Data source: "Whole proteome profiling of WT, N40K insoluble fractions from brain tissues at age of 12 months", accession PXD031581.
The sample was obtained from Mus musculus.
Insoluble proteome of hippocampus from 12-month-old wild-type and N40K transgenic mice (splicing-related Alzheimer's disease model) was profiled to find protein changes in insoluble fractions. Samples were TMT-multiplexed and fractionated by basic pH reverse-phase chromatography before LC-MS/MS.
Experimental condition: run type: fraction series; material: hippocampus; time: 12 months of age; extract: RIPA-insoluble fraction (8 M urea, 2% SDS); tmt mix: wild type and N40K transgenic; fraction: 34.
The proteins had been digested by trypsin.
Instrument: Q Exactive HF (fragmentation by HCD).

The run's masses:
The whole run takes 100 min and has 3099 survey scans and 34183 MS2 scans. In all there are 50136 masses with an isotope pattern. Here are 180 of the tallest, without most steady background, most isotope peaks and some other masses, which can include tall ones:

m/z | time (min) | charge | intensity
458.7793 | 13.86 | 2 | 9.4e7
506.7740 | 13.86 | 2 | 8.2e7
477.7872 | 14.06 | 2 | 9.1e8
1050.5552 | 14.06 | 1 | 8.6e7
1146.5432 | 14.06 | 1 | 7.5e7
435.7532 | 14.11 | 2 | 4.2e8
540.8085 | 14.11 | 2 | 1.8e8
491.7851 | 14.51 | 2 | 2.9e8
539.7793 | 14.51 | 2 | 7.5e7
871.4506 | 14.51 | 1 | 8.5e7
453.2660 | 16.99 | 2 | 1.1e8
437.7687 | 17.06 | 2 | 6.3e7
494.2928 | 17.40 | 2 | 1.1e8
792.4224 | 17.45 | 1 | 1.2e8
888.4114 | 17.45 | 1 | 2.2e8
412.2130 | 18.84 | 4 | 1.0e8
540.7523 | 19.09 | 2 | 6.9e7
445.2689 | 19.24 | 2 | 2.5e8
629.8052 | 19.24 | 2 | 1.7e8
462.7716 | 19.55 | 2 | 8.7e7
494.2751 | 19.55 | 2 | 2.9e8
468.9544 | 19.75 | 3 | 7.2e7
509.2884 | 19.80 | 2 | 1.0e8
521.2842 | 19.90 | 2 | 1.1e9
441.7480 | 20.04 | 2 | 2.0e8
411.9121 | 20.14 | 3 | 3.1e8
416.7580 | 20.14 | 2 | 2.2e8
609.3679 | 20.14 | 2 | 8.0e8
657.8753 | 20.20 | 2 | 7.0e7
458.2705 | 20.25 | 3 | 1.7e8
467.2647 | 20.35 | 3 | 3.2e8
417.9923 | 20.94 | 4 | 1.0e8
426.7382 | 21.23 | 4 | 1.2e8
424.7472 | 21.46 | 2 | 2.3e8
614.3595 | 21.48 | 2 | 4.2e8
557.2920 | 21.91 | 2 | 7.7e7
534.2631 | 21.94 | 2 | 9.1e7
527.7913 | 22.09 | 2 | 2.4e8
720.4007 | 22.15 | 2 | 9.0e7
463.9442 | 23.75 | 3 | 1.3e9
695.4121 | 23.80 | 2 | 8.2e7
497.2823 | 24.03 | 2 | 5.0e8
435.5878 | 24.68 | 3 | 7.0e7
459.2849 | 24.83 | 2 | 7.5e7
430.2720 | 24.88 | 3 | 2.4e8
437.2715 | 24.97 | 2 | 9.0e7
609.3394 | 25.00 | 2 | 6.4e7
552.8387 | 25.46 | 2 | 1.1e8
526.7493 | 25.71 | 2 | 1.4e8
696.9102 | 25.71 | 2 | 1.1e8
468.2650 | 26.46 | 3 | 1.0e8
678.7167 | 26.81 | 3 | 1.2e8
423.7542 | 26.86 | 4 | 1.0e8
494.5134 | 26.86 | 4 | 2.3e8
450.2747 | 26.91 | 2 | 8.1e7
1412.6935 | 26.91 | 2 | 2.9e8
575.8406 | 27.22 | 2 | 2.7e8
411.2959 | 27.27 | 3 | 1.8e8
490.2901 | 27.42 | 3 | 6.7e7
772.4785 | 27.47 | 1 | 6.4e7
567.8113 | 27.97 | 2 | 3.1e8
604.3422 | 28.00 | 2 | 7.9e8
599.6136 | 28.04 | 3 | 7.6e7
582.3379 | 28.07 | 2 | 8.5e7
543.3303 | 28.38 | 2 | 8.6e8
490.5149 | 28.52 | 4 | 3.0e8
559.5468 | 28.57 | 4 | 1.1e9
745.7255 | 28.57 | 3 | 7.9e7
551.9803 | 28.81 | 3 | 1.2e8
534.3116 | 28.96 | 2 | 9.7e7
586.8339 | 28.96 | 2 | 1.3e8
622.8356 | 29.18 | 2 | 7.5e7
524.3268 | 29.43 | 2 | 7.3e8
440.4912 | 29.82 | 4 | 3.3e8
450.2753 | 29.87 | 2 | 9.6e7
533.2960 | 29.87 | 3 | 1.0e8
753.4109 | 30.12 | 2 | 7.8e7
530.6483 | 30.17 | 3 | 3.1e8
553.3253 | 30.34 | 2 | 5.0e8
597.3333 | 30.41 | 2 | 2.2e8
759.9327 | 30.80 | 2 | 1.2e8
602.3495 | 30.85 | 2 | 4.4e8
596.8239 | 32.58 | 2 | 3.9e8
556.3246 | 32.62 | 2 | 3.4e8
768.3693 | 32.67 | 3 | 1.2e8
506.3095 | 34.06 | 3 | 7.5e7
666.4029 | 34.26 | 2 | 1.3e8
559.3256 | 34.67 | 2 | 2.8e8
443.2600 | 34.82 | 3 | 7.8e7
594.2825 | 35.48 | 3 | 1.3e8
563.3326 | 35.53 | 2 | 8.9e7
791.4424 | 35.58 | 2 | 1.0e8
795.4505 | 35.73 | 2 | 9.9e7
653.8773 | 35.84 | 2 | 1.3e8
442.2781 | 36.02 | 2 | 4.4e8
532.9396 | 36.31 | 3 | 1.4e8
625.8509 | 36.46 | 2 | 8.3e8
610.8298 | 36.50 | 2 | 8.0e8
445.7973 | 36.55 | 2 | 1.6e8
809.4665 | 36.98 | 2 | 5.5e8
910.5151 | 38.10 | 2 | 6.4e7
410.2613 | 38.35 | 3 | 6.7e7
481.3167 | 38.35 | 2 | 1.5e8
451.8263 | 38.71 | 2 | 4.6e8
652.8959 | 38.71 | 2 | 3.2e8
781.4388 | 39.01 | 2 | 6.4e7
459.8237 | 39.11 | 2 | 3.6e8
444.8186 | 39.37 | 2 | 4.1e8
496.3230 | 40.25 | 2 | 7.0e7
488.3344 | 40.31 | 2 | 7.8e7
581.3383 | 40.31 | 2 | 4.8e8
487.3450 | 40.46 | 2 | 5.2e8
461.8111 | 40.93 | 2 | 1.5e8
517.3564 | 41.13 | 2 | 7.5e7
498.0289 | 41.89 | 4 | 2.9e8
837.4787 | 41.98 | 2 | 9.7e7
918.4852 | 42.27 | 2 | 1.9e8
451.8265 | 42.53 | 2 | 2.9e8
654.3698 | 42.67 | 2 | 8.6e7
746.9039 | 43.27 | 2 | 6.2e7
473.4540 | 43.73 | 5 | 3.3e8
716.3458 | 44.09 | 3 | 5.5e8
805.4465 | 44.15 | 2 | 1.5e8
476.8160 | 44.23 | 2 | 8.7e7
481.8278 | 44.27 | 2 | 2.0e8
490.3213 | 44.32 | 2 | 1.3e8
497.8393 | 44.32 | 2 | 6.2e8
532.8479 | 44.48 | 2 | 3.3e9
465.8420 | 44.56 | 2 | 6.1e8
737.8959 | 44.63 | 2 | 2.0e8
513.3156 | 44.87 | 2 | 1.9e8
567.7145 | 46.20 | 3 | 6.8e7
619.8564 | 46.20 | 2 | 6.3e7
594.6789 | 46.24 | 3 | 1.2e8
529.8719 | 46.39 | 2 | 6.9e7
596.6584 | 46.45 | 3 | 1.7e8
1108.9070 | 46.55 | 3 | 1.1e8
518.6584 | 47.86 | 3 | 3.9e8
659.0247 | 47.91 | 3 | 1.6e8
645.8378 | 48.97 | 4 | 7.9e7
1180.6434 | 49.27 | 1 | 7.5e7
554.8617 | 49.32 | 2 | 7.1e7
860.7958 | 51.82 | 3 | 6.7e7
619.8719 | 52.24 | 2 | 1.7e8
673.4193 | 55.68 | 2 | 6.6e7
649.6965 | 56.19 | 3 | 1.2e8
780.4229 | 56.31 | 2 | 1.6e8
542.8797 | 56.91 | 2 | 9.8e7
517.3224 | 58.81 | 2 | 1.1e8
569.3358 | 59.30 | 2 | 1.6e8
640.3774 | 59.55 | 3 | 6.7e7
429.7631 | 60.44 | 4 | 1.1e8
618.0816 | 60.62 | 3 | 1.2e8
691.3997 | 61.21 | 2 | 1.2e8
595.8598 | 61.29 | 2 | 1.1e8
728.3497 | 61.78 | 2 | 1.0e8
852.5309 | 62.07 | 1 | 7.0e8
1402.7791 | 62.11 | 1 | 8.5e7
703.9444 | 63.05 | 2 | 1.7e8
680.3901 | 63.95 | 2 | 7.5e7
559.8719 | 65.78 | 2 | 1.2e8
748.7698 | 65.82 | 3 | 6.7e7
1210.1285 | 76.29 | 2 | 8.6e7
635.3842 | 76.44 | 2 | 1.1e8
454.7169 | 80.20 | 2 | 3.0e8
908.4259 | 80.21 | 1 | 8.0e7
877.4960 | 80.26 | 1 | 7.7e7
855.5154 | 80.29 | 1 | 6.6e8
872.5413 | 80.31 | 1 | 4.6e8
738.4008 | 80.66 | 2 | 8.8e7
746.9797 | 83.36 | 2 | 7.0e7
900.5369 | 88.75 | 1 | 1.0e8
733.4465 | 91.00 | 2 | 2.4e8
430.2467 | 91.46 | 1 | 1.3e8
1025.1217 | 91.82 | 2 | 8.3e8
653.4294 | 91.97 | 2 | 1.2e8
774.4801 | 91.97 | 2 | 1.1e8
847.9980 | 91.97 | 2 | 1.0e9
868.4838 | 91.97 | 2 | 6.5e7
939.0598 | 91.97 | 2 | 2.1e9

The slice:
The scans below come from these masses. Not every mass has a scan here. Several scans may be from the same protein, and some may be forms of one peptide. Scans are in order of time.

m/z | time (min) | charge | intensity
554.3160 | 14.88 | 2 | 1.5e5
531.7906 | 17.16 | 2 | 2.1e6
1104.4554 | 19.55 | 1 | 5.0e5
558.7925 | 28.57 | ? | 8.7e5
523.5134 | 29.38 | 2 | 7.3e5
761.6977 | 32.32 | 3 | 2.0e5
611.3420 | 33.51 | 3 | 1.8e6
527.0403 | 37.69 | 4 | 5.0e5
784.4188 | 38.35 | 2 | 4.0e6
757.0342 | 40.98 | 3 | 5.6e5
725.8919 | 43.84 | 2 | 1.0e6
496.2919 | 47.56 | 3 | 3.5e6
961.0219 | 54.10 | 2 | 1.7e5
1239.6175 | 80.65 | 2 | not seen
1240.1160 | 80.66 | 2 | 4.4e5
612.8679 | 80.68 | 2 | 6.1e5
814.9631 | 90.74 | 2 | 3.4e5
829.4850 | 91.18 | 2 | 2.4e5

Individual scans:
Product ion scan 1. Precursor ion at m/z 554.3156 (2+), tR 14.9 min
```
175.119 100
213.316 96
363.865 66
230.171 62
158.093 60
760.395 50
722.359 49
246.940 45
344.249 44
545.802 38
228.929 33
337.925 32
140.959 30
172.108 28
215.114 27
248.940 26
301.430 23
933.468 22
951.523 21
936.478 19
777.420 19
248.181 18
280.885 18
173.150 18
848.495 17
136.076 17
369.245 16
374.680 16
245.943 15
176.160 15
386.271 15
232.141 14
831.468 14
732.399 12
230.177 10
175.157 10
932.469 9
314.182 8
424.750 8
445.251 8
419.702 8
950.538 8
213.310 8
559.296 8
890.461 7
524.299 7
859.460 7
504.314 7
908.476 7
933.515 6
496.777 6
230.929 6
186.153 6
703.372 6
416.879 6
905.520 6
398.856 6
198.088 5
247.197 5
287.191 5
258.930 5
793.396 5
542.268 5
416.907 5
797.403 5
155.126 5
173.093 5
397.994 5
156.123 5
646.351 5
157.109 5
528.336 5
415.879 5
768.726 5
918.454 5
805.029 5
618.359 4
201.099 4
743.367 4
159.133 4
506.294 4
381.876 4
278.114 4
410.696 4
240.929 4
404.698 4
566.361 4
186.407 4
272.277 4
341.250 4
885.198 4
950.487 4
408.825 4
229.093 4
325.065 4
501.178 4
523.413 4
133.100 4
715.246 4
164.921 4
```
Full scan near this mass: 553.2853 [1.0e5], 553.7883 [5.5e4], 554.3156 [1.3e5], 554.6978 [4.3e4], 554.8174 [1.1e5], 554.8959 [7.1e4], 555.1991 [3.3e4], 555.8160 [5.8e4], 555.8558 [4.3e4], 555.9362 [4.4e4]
Peptide: [+229.1629]-RYNGGVGR
ID confidence: near certain
Assigned peaks: 175.119 [y1], 230.171 [tag ion], 158.093 [y1-NH3], 760.395 [b5-NH3], 722.359 [y7], 545.802 [precursor-NH3^2], 215.114 [y2-NH3], 777.420 [b5], 136.076 [imm Y], 386.271 [b1], 232.141 [y2], 314.182 [y3-NH3], 445.251 [y5], 559.296 [y6], 859.460 [b6-NH3], 933.515 [b7], 703.372 [b4-NH3], 905.520 [a7], 542.268 [y6-NH3], 646.351 [b3-NH3], 157.109 [y1-H2O], 229.093 [internal NGG]

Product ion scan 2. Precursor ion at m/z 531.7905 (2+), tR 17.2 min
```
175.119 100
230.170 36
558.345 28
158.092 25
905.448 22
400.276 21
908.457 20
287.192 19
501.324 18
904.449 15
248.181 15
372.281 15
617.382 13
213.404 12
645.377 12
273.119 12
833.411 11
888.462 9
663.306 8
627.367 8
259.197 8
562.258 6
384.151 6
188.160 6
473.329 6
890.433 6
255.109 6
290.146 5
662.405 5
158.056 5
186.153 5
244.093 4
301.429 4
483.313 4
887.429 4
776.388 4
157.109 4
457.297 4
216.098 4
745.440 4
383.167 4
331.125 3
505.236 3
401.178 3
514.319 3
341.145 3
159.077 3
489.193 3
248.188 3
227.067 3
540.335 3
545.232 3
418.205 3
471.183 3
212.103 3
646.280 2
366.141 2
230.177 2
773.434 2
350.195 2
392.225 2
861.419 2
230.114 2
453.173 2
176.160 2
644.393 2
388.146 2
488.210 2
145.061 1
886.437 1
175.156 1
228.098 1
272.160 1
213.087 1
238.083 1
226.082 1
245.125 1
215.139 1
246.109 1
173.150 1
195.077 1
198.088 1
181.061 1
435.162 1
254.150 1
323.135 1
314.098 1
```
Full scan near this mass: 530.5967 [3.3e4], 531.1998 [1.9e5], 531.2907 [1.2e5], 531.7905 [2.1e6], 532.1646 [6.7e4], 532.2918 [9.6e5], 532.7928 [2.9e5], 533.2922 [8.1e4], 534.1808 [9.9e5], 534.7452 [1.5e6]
Peptide: [+229.1629]-GLTGSQDR
ID confidence: near certain
Assigned peaks: 175.119 [y1], 230.170 [tag ion], 558.345 [b4], 158.092 [y1-NH3], 400.276 [b2], 287.192 [b1], 501.324 [b3], 372.281 [a2], 617.382 [a5], 645.377 [b5], 273.119 [y2-NH3], 888.462 [b7], 663.306 [y6], 627.367 [b5-H2O], 259.197 [a1], 562.258 [y5], 473.329 [a3], 290.146 [y2], 244.093 [internal QD], 483.313 [b3-H2O], 776.388 [y7], 157.109 [y1-H2O], 216.098 [internal SQ], 745.440 [a6], 331.125 [internal SQD], 505.236 [y4], 401.178 [y3-NH3], 159.077 [internal TG], 540.335 [b4-H2O], 545.232 [y5-NH3], 418.205 [y3], 646.280 [y6-NH3], 773.434 [b6], 388.146 [internal GSQD], 488.210 [y4-NH3], 145.061 [internal GS], 228.098 [internal TGS-H2O], 272.160 [internal LTG], 215.139 [internal LT], 246.109 [internal TGS], 198.088 [internal SQ-H2O], 254.150 [internal LTG-H2O]

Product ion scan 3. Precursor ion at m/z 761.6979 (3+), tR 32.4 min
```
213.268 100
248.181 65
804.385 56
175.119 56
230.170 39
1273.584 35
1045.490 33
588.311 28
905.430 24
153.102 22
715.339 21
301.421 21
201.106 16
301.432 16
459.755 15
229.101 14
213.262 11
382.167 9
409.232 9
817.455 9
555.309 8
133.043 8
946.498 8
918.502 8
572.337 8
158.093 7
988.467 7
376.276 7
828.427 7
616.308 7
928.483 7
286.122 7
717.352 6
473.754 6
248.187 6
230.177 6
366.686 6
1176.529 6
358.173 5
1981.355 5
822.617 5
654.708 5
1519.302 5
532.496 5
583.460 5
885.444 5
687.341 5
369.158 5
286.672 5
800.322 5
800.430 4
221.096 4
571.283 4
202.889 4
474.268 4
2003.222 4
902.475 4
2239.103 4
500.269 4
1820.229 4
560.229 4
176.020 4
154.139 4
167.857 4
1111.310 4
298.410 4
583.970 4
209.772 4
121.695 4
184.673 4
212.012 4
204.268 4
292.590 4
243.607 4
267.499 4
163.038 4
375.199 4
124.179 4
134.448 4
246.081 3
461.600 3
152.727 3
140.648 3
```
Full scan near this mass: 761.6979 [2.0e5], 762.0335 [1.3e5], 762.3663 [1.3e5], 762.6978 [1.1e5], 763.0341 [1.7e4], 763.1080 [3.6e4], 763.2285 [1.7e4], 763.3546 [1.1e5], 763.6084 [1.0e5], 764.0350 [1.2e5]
Peptide: [+229.1629]-ARDC[+57.0215]LTPMGM[+15.9949]TSENVAER
ID confidence: very likely
Close rivals: [+229.1629]-ARDC[+57.0215]LTPM[+15.9949]GMTSENVAER, long shot
Assigned peaks, taking the likeliest candidate: 804.385 [y7], 175.119 [y1], 230.170 [tag ion], 1273.584 [y12-CH4SO], 1045.490 [y10-CH4SO], 588.311 [y5], 905.430 [y8], 715.339 [b4-NH3], 555.309 [b3-NH3], 133.043 [imm C(cam)], 946.498 [b6], 918.502 [a6], 572.337 [b3], 158.093 [y1-NH3], 988.467 [y9-CH4SO], 828.427 [b5-NH3], 616.308 [b9^2], 928.483 [b6-H2O], 286.122 [internal PMG], 717.352 [y6], 473.754 [b6^2], 366.686 [b4^2], 1176.529 [y11-CH4SO], 358.173 [y3-NH3], 286.672 [b3^2], 571.283 [y5-NH3], 474.268 [y4], 375.199 [y3]

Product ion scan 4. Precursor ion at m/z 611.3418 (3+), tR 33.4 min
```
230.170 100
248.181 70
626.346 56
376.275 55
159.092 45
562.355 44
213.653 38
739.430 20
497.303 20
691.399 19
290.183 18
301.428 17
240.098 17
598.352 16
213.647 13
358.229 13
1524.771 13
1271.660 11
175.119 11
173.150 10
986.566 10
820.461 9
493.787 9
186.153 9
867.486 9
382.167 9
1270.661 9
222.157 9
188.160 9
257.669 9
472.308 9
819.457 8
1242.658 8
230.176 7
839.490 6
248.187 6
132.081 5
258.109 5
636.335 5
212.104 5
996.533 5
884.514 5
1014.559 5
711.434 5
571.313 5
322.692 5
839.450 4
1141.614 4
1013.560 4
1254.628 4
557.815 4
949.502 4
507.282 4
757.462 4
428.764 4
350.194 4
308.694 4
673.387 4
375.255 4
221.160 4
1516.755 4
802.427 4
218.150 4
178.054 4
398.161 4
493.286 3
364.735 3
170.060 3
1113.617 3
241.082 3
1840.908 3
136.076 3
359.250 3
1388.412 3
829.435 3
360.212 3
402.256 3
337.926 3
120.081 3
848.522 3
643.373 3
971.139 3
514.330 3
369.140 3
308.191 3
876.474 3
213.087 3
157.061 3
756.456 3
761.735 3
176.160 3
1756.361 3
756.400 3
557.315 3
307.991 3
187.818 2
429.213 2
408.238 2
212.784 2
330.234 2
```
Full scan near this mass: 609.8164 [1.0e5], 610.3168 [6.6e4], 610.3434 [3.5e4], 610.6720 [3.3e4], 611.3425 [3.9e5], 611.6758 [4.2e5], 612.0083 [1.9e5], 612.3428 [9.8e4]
Peptide: [+229.1629]-QRELQEQEWK[+229.1629]
ID confidence: near certain
Assigned peaks: 230.170 [tag ion], 626.346 [b3-NH3], 376.275 [y1], 159.092 [imm W], 562.355 [y2], 739.430 [b4-NH3], 497.303 [b2-NH3], 691.399 [y3], 358.229 [b1], 1271.660 [b8+i], 867.486 [b5-NH3], 1270.661 [b8], 257.669 [b2^2], 819.457 [y4], 1242.658 [a8], 996.533 [b6-NH3], 884.514 [b5], 1014.559 [b6+i], 571.313 [b7^2], 1141.614 [b7], 1013.560 [b6], 507.282 [b6^2], 673.387 [y3-H2O], 802.427 [y4-NH3], 1113.617 [a7], 359.250 [y1-NH3], 643.373 [b3], 514.330 [b2], 756.456 [b4], 330.234 [a1]

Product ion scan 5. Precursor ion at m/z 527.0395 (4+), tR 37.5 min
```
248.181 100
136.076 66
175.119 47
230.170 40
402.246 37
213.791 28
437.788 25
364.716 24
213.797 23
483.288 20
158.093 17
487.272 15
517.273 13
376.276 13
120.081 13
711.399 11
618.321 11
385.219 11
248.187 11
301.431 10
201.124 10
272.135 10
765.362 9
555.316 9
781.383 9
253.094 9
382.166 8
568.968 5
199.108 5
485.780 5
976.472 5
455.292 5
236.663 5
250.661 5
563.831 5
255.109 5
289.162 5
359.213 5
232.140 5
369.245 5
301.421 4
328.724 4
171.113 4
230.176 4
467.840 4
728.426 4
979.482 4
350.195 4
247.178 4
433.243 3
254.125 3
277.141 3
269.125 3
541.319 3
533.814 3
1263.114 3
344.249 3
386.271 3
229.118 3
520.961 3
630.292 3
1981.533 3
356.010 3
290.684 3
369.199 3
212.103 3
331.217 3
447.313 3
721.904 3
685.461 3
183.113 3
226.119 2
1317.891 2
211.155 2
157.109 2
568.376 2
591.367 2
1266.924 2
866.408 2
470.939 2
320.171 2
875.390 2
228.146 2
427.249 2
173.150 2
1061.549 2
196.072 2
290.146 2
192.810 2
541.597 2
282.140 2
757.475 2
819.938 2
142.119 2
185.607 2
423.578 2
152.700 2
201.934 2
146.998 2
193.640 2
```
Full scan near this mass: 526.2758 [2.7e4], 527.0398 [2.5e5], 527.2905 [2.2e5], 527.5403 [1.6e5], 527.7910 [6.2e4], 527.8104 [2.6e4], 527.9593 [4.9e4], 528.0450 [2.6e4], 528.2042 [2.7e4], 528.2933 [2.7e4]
Peptide: [+229.1629]-RNLDIERPTYTN[+0.9840]LNR
ID confidence: near certain
Assigned peaks: 136.076 [imm Y], 175.119 [y1], 230.170 [tag ion], 402.246 [y3], 364.716 [b4^2], 483.288 [b2-NH3], 158.093 [y1-NH3], 517.273 [y4], 711.399 [b4-NH3], 618.321 [y5], 385.219 [y3-NH3], 272.135 [y2-NH3], 555.316 [b7-NH3^2], 781.383 [y6], 485.780 [b6^2], 250.661 [b2^2], 563.831 [b7^2], 289.162 [y2], 728.426 [b4], 979.482 [y8], 386.271 [b1], 157.109 [y1-H2O], 193.640 [b1^2]

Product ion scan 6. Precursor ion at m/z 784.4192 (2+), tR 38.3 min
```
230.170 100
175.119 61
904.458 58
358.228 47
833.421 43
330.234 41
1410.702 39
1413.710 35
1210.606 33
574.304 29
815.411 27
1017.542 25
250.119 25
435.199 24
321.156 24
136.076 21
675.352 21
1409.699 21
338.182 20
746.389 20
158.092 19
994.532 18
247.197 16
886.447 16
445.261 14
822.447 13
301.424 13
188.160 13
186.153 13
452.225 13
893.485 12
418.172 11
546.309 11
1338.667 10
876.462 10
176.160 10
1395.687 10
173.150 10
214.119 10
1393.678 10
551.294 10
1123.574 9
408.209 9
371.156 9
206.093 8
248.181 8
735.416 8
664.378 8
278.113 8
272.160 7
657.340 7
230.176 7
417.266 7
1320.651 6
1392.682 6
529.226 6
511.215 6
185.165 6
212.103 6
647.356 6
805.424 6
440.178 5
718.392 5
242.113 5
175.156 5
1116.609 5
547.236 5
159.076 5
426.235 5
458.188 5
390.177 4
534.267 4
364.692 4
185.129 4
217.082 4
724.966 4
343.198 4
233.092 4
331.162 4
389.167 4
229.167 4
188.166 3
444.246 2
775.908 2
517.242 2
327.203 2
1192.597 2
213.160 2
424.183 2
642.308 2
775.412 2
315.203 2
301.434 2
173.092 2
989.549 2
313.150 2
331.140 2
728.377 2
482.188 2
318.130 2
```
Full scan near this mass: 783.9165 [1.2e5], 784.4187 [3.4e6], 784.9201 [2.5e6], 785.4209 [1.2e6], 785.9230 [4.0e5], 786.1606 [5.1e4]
Peptide: [+229.1629]-QSETASALVNYR
ID confidence: near certain
Assigned peaks: 230.170 [tag ion], 175.119 [y1], 904.458 [b7], 358.228 [b1], 833.421 [b6], 330.234 [a1], 1210.606 [y11], 574.304 [b3], 815.411 [b6-H2O], 1017.542 [b8], 250.119 [internal NY-CO], 435.199 [y3-NH3], 321.156 [y2-NH3], 136.076 [imm Y], 675.352 [b4], 338.182 [y2], 746.389 [b5], 158.092 [y1-NH3], 994.532 [y9], 886.447 [b7-H2O], 445.261 [b2], 822.447 [y7], 452.225 [y3], 893.485 [y8], 546.309 [a3], 876.462 [y8-NH3], 214.119 [internal VN], 551.294 [y4], 1123.574 [y10], 735.416 [y6], 664.378 [y5], 278.113 [internal NY], 272.160 [internal SAL], 657.340 [b4-H2O], 417.266 [a2], 185.165 [internal LV-CO], 647.356 [y5-NH3], 805.424 [y7-NH3], 718.392 [y6-NH3], 1116.609 [b9], 159.076 [internal AS], 534.267 [y4-NH3], 185.129 [internal AL], 217.082 [internal SE], 343.198 [internal ASAL], 331.162 [internal TASA], 389.167 [internal SETA], 775.908 [precursor-NH3^2], 327.203 [internal LVN], 1192.597 [y11-H2O], 213.160 [internal LV], 775.412 [precursor-H2O^2], 173.092 [internal TA], 989.549 [a8], 728.377 [b5-H2O], 318.130 [internal SET]

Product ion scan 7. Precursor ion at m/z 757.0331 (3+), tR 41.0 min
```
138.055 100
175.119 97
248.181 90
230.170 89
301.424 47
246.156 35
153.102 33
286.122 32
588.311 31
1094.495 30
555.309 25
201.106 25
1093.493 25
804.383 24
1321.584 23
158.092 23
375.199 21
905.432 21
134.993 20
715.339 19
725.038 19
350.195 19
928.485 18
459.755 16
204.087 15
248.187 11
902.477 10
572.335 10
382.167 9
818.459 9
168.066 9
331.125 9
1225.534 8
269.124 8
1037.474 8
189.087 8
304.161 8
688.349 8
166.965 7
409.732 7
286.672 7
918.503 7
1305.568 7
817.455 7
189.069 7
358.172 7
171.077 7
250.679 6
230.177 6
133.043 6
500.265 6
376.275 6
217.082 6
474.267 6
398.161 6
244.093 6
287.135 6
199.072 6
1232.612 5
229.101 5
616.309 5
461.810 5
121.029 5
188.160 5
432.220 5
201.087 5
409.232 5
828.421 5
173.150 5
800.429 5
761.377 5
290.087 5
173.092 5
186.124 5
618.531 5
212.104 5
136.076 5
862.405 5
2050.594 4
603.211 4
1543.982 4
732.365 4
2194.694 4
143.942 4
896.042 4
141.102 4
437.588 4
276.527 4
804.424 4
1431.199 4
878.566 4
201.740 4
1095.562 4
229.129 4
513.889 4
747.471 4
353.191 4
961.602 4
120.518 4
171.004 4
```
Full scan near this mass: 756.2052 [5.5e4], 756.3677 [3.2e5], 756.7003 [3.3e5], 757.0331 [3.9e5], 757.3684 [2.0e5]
Peptide: [+229.1629]-ARDC[+57.0215]LTPMGMTSENVAER picked at isotope +2
ID confidence: near certain
Assigned peaks: 175.119 [y1], 230.170 [tag ion], 286.122 [internal PMG], 588.311 [y5], 1094.495 [y10+i], 555.309 [b3-NH3], 1093.493 [y10], 804.383 [y7], 1321.584 [y12], 158.092 [y1-NH3], 375.199 [y3], 905.432 [y8], 715.339 [b4-NH3], 928.485 [b6-H2O], 572.335 [b3], 331.125 [internal SEN], 304.161 [y2], 286.672 [b3^2], 358.172 [y3-NH3], 133.043 [imm C(cam)], 474.267 [y4], 287.135 [y2-NH3], 616.309 [b9^2], 828.421 [b5-NH3], 732.365 [b4]

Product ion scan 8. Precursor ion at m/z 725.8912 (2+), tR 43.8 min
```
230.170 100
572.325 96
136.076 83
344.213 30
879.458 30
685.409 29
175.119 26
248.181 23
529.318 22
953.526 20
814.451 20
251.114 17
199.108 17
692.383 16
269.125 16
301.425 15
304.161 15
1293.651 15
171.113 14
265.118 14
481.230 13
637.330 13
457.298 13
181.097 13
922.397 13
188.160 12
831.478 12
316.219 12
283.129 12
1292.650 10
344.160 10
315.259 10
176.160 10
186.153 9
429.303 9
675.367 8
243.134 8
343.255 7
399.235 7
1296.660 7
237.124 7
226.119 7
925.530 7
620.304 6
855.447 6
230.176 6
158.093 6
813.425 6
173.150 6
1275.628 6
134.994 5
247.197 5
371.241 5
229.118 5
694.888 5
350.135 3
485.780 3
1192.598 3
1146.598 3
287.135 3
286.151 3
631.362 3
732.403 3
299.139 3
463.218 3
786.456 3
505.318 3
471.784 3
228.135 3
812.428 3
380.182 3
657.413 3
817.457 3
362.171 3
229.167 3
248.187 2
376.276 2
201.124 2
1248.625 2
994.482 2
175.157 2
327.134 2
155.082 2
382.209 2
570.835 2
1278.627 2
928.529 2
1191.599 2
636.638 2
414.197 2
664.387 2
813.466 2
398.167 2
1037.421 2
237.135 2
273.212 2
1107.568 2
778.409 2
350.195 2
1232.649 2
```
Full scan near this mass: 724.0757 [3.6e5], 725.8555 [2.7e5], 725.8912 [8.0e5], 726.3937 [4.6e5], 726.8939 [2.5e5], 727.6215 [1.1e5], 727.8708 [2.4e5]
Peptide: [+229.1629]-NLDIERPTYT
ID confidence: near certain
Assigned peaks: 230.170 [tag ion], 572.325 [b3], 136.076 [imm Y], 344.213 [b1], 879.458 [y7], 685.409 [b4], 953.526 [b6-NH3], 814.451 [b5], 199.108 [internal PT], 171.113 [internal PT-CO], 265.118 [y2-H2O], 481.230 [y4], 637.330 [y5], 457.298 [b2], 181.097 [internal PT-H2O], 316.219 [a1], 283.129 [y2], 344.160 [internal PTY-H2O], 429.303 [a2], 243.134 [internal IE], 399.235 [internal IER], 620.304 [y5-NH3], 229.118 [internal LD], 485.780 [b6^2], 286.151 [internal ER], 463.218 [y4-H2O], 786.456 [a5], 657.413 [a4], 362.171 [internal PTY], 201.124 [internal LD-CO], 994.482 [y8], 1107.568 [y9]

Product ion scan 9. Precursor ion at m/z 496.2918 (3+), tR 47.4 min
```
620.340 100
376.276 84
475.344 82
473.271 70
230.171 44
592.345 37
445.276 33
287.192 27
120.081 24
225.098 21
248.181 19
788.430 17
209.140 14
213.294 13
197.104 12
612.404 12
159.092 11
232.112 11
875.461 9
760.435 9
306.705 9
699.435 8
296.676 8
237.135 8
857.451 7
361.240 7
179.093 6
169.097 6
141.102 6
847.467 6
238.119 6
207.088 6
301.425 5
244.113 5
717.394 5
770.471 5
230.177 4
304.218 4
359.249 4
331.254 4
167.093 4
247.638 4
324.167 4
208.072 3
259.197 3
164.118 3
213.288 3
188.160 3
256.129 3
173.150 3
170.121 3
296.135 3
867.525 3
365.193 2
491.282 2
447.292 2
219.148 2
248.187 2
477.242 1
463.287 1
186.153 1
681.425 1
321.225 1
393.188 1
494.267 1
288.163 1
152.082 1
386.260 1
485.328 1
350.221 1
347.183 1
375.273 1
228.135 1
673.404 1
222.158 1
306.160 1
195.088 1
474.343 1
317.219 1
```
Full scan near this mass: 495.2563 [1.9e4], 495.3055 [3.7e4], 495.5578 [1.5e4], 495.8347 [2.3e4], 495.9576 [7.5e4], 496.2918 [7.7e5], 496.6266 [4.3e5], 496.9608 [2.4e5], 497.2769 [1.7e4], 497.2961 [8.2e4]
Peptide: [+229.1629]-GWFPASHVK[+229.1629]
ID confidence: near certain
Assigned peaks: 620.340 [b3], 376.276 [y1], 475.344 [y2], 473.271 [b2], 230.171 [tag ion], 592.345 [a3], 445.276 [a2], 287.192 [b1], 120.081 [imm F], 225.098 [internal SH], 788.430 [b5], 209.140 [internal HV-CO], 197.104 [internal SH-CO], 612.404 [y3], 159.092 [imm W], 875.461 [b6], 760.435 [a5], 306.705 [y3^2], 699.435 [y4], 237.135 [internal HV], 857.451 [b6-H2O], 169.097 [internal PA], 141.102 [internal PA-CO], 847.467 [a6], 238.119 [internal PAS-H2O], 207.088 [internal SH-H2O], 717.394 [b4], 770.471 [y5], 359.249 [y1-NH3], 324.167 [internal SHV], 259.197 [a1], 256.129 [internal PAS], 296.135 [internal ASH], 867.525 [y6], 681.425 [y4-H2O], 393.188 [internal PASH], 350.221 [y4^2]

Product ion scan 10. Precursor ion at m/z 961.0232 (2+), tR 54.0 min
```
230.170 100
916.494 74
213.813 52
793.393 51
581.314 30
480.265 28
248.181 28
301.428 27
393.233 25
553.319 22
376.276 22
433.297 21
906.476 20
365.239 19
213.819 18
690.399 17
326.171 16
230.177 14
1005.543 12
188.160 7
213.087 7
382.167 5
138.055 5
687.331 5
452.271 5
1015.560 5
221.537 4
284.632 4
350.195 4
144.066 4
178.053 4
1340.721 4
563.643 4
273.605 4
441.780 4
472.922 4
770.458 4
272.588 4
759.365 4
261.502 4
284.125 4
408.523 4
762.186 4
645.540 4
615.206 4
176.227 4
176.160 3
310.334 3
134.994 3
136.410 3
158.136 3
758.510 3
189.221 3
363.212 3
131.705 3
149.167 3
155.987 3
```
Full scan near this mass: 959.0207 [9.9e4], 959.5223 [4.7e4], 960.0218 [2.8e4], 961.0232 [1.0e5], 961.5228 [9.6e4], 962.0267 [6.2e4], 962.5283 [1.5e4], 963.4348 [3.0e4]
Peptide: [+229.1629]-YSTPDLVPEGAEGK[+229.1629]
ID confidence: near certain
Assigned peaks: 230.170 [tag ion], 916.494 [y7], 793.393 [b5], 581.314 [b3], 480.265 [b2], 393.233 [b1], 553.319 [a3], 376.276 [y1], 433.297 [y2], 906.476 [b6], 365.239 [a1], 690.399 [y5], 326.171 [internal PDL], 1005.543 [b7], 213.087 [internal PD], 452.271 [a2], 1015.560 [y8], 1340.721 [y11], 284.125 [internal PEG]

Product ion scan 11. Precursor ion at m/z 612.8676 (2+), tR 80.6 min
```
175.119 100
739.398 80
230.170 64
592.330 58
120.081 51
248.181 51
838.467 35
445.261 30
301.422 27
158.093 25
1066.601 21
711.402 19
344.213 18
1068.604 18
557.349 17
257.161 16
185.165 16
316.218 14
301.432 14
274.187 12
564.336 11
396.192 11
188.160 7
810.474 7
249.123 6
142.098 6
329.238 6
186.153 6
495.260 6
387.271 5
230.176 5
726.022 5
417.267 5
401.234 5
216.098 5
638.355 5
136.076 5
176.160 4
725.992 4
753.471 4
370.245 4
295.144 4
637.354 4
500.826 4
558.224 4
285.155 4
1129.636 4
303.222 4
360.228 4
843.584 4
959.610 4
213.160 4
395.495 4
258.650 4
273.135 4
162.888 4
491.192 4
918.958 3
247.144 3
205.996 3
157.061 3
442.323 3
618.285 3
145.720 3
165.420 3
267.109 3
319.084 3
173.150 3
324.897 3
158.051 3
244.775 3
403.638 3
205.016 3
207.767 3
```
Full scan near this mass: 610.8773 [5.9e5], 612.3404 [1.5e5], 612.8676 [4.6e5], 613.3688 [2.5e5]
Peptide: [+229.1629]-NTFFVLVR
ID confidence: near certain
Assigned peaks: 175.119 [y1], 739.398 [b4], 230.170 [tag ion], 592.330 [b3], 120.081 [imm F], 838.467 [b5], 445.261 [b2], 158.093 [y1-NH3], 711.402 [a4], 344.213 [b1], 257.161 [y2-NH3], 185.165 [internal VL-CO], 316.218 [a1], 274.187 [y2], 564.336 [a3], 396.192 [internal TFF], 810.474 [a5], 249.123 [internal TF], 495.260 [internal TFFV], 387.271 [y3], 417.267 [a2], 370.245 [y3-NH3], 295.144 [internal FF], 360.228 [internal FVL], 213.160 [internal VL], 247.144 [internal FV]

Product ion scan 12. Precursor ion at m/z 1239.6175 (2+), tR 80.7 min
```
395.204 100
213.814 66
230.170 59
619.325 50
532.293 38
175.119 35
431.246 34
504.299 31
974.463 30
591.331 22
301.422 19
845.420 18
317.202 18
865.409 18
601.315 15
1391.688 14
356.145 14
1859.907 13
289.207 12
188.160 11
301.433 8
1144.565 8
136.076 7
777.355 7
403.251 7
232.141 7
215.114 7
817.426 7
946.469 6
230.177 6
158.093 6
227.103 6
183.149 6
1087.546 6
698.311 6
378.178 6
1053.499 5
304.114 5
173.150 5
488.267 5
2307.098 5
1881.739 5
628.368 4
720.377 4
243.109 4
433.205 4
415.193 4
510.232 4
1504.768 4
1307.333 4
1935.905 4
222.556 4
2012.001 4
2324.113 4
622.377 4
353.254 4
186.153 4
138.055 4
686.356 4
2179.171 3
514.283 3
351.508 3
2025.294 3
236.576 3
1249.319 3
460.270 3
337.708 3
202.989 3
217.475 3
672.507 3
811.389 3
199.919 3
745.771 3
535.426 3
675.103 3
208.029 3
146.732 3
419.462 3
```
Peptide: [+229.1629]-SNTSPEELGPLANQLTSDYGR
ID confidence: near certain
Assigned peaks: 395.204 [y3], 230.170 [tag ion], 619.325 [b4], 532.293 [b3], 175.119 [y1], 431.246 [b2], 504.299 [a3], 974.463 [b7], 591.331 [a4], 845.420 [b6], 317.202 [b1], 601.315 [b4-H2O], 1391.688 [y13], 356.145 [internal PEE], 1859.907 [y17], 289.207 [a1], 1144.565 [b9], 136.076 [imm Y], 403.251 [a2], 232.141 [y2], 215.114 [y2-NH3], 817.426 [a6], 946.469 [a7], 158.093 [y1-NH3], 227.103 [internal PE], 1087.546 [b8], 698.311 [y6], 378.178 [y3-NH3], 1053.499 [y9], 304.114 [internal TSD], 243.109 [internal NQ], 510.232 [y4], 1504.768 [y14], 514.283 [b3-H2O], 811.389 [y7]

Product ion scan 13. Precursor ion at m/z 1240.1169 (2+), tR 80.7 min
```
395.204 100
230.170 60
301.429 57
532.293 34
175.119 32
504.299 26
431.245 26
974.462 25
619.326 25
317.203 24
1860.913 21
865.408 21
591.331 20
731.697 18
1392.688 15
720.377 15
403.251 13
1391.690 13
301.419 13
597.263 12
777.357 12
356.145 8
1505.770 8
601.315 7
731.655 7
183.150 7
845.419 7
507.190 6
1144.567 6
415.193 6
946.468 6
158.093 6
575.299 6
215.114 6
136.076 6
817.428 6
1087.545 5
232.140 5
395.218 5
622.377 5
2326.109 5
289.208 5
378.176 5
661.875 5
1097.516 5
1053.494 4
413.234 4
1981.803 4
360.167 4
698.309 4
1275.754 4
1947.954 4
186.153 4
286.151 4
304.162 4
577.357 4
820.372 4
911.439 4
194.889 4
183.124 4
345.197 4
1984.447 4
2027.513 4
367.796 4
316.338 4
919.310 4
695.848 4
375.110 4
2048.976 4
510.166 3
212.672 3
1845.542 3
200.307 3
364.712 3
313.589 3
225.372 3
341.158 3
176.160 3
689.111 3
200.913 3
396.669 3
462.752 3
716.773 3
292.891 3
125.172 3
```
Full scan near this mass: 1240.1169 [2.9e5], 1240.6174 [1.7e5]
Peptide: [+229.1629]-SNTSPEELGPLANQ[+0.9840]LTSDYGR
ID confidence: long shot
Close rivals: [+229.1629]-SNTSPEELGPLAN[+0.9840]QLTSDYGR, long shot
Assigned peaks, taking the likeliest candidate: 395.204 [y3], 230.170 [tag ion], 532.293 [b3], 175.119 [y1], 504.299 [a3], 431.245 [b2], 974.462 [b7], 619.326 [b4], 317.203 [b1], 1860.913 [y17], 591.331 [a4], 403.251 [a2], 597.263 [y5], 356.145 [internal PEE], 1505.770 [y14], 601.315 [b4-H2O], 845.419 [b6], 1144.567 [b9], 946.468 [a7], 158.093 [y1-NH3], 215.114 [y2-NH3], 136.076 [imm Y], 817.428 [a6], 1087.545 [b8], 232.140 [y2], 289.208 [a1], 378.176 [y3-NH3], 413.234 [b2-H2O], 698.309 [y6], 2048.976 [y19]

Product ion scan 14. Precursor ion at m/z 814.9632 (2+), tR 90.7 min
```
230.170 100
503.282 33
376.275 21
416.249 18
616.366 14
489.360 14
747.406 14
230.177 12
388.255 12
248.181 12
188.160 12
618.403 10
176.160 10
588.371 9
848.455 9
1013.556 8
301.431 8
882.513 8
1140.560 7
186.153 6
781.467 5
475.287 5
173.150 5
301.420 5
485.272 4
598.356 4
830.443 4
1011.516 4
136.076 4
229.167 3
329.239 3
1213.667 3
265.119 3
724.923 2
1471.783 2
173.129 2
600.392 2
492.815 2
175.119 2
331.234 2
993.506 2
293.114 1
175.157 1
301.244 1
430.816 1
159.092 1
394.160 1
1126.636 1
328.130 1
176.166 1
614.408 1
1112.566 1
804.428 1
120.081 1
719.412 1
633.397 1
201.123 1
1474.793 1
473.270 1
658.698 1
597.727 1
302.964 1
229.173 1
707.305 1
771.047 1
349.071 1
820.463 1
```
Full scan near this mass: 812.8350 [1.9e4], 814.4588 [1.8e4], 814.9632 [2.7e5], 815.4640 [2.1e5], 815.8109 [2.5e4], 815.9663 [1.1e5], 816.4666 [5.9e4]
Peptide: [+229.1629]-WSIMTYELK[+229.1629]
ID confidence: near certain
Assigned peaks: 230.170 [tag ion], 503.282 [b2], 376.275 [y1], 416.249 [b1], 616.366 [b3], 489.360 [y2], 747.406 [b4], 388.255 [a1], 618.403 [y3], 588.371 [a3], 848.455 [b5], 1013.556 [y6], 882.513 [y5], 1140.560 [b7], 781.467 [y4], 475.287 [a2], 485.272 [b2-H2O], 598.356 [b3-H2O], 830.443 [b5-H2O], 1011.516 [b6], 136.076 [imm Y], 1213.667 [y8], 265.119 [internal TY], 173.129 [internal SI-CO], 600.392 [y3-H2O], 993.506 [b6-H2O], 293.114 [internal YE], 159.092 [imm W], 394.160 [internal TYE], 1126.636 [y7], 1112.566 [a7], 719.412 [a4], 201.123 [internal SI], 820.463 [a5]

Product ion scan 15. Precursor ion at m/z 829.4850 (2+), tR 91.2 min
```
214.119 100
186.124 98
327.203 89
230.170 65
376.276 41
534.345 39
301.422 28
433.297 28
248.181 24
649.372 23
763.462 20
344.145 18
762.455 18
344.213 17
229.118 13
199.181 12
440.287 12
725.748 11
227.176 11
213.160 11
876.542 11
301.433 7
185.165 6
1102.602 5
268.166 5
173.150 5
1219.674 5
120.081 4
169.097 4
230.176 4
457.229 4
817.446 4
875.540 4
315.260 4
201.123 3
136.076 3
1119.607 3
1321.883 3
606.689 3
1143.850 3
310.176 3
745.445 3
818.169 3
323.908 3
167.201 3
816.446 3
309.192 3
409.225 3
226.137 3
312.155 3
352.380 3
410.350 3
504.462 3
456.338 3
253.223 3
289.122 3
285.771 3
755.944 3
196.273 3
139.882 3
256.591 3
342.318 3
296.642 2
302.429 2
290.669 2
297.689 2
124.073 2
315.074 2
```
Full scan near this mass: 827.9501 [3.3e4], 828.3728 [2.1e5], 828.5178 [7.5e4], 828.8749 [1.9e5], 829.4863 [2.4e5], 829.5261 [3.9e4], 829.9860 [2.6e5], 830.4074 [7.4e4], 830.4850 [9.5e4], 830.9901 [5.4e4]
Peptide: NVLIVEDIIDTGK[+229.1629]
ID confidence: near certain
Assigned peaks: 214.119 [b2], 186.124 [a2], 327.203 [b3], 230.170 [tag ion], 376.276 [y1], 534.345 [y3], 433.297 [y2], 649.372 [y4], 763.462 [y12-H2O^2], 344.145 [internal VED], 762.455 [y5], 229.118 [internal VE], 199.181 [internal LI-CO], 440.287 [b4], 227.176 [internal LI], 213.160 [internal VL], 185.165 [internal VL-CO], 457.229 [internal IVED], 875.540 [y6], 201.123 [internal VE-CO], 1119.607 [y8], 310.176 [b3-NH3], 309.192 [b3-H2O]

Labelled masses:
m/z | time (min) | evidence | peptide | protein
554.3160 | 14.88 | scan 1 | [+229.1629]-RYNGGVGR | Rpl17
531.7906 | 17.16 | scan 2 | [+229.1629]-GLTGSQDR | Uba1
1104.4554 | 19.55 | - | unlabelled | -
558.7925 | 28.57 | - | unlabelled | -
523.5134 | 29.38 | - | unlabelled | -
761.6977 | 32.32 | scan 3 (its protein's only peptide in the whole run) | [+229.1629]-ARDC[+57.0215]LTPMGM[+15.9949]TSENVAER (site uncertain) | Acaa1a (rests on one peptide)
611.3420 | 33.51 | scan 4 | [+229.1629]-QRELQEQEWK[+229.1629] | Itsn2
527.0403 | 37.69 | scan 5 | [+229.1629]-RNLDIERPTYTN[+0.9840]LNR | Tuba1a (or a close relative)
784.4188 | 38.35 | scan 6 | [+229.1629]-QSETASALVNYR | Itsn2
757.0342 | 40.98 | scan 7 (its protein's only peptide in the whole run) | [+229.1629]-ARDC[+57.0215]LTPMGMTSENVAER picked at isotope +2 | Acaa1a (rests on one peptide)
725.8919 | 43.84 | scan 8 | [+229.1629]-NLDIERPTYT | Tuba1a (or a close relative)
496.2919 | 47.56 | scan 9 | [+229.1629]-GWFPASHVK[+229.1629] | Itsn2
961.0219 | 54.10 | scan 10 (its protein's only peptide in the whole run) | [+229.1629]-YSTPDLVPEGAEGK[+229.1629] | Chd5 (rests on one peptide)
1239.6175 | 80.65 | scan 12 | [+229.1629]-SNTSPEELGPLANQLTSDYGR | Tln1
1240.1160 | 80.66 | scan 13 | [+229.1629]-SNTSPEELGPLANQ[+0.9840]LTSDYGR (only a guess) | Tln1, if the peptide is right
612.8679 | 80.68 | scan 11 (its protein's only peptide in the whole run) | [+229.1629]-NTFFVLVR | Rapgef1 (rests on one peptide)
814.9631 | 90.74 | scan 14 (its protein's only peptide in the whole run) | [+229.1629]-WSIMTYELK[+229.1629] | Dgkh (rests on one peptide)
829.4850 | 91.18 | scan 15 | NVLIVEDIIDTGK[+229.1629] | Hprt1

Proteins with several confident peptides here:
- Scans 4, 6 and 9: 3 peptides of Intersectin-2 (Itsn2, Q9Z0R6). These scans cover residues 409-418, 713-724 and 1066-1074 of its 1659 residues.
- Scans 5 and 8: 2 peptides of Tubulin alpha-1A chain (Tuba1a, P68369). These scans cover residues 215-229 of its 451 residues. Each could also come from a close relative.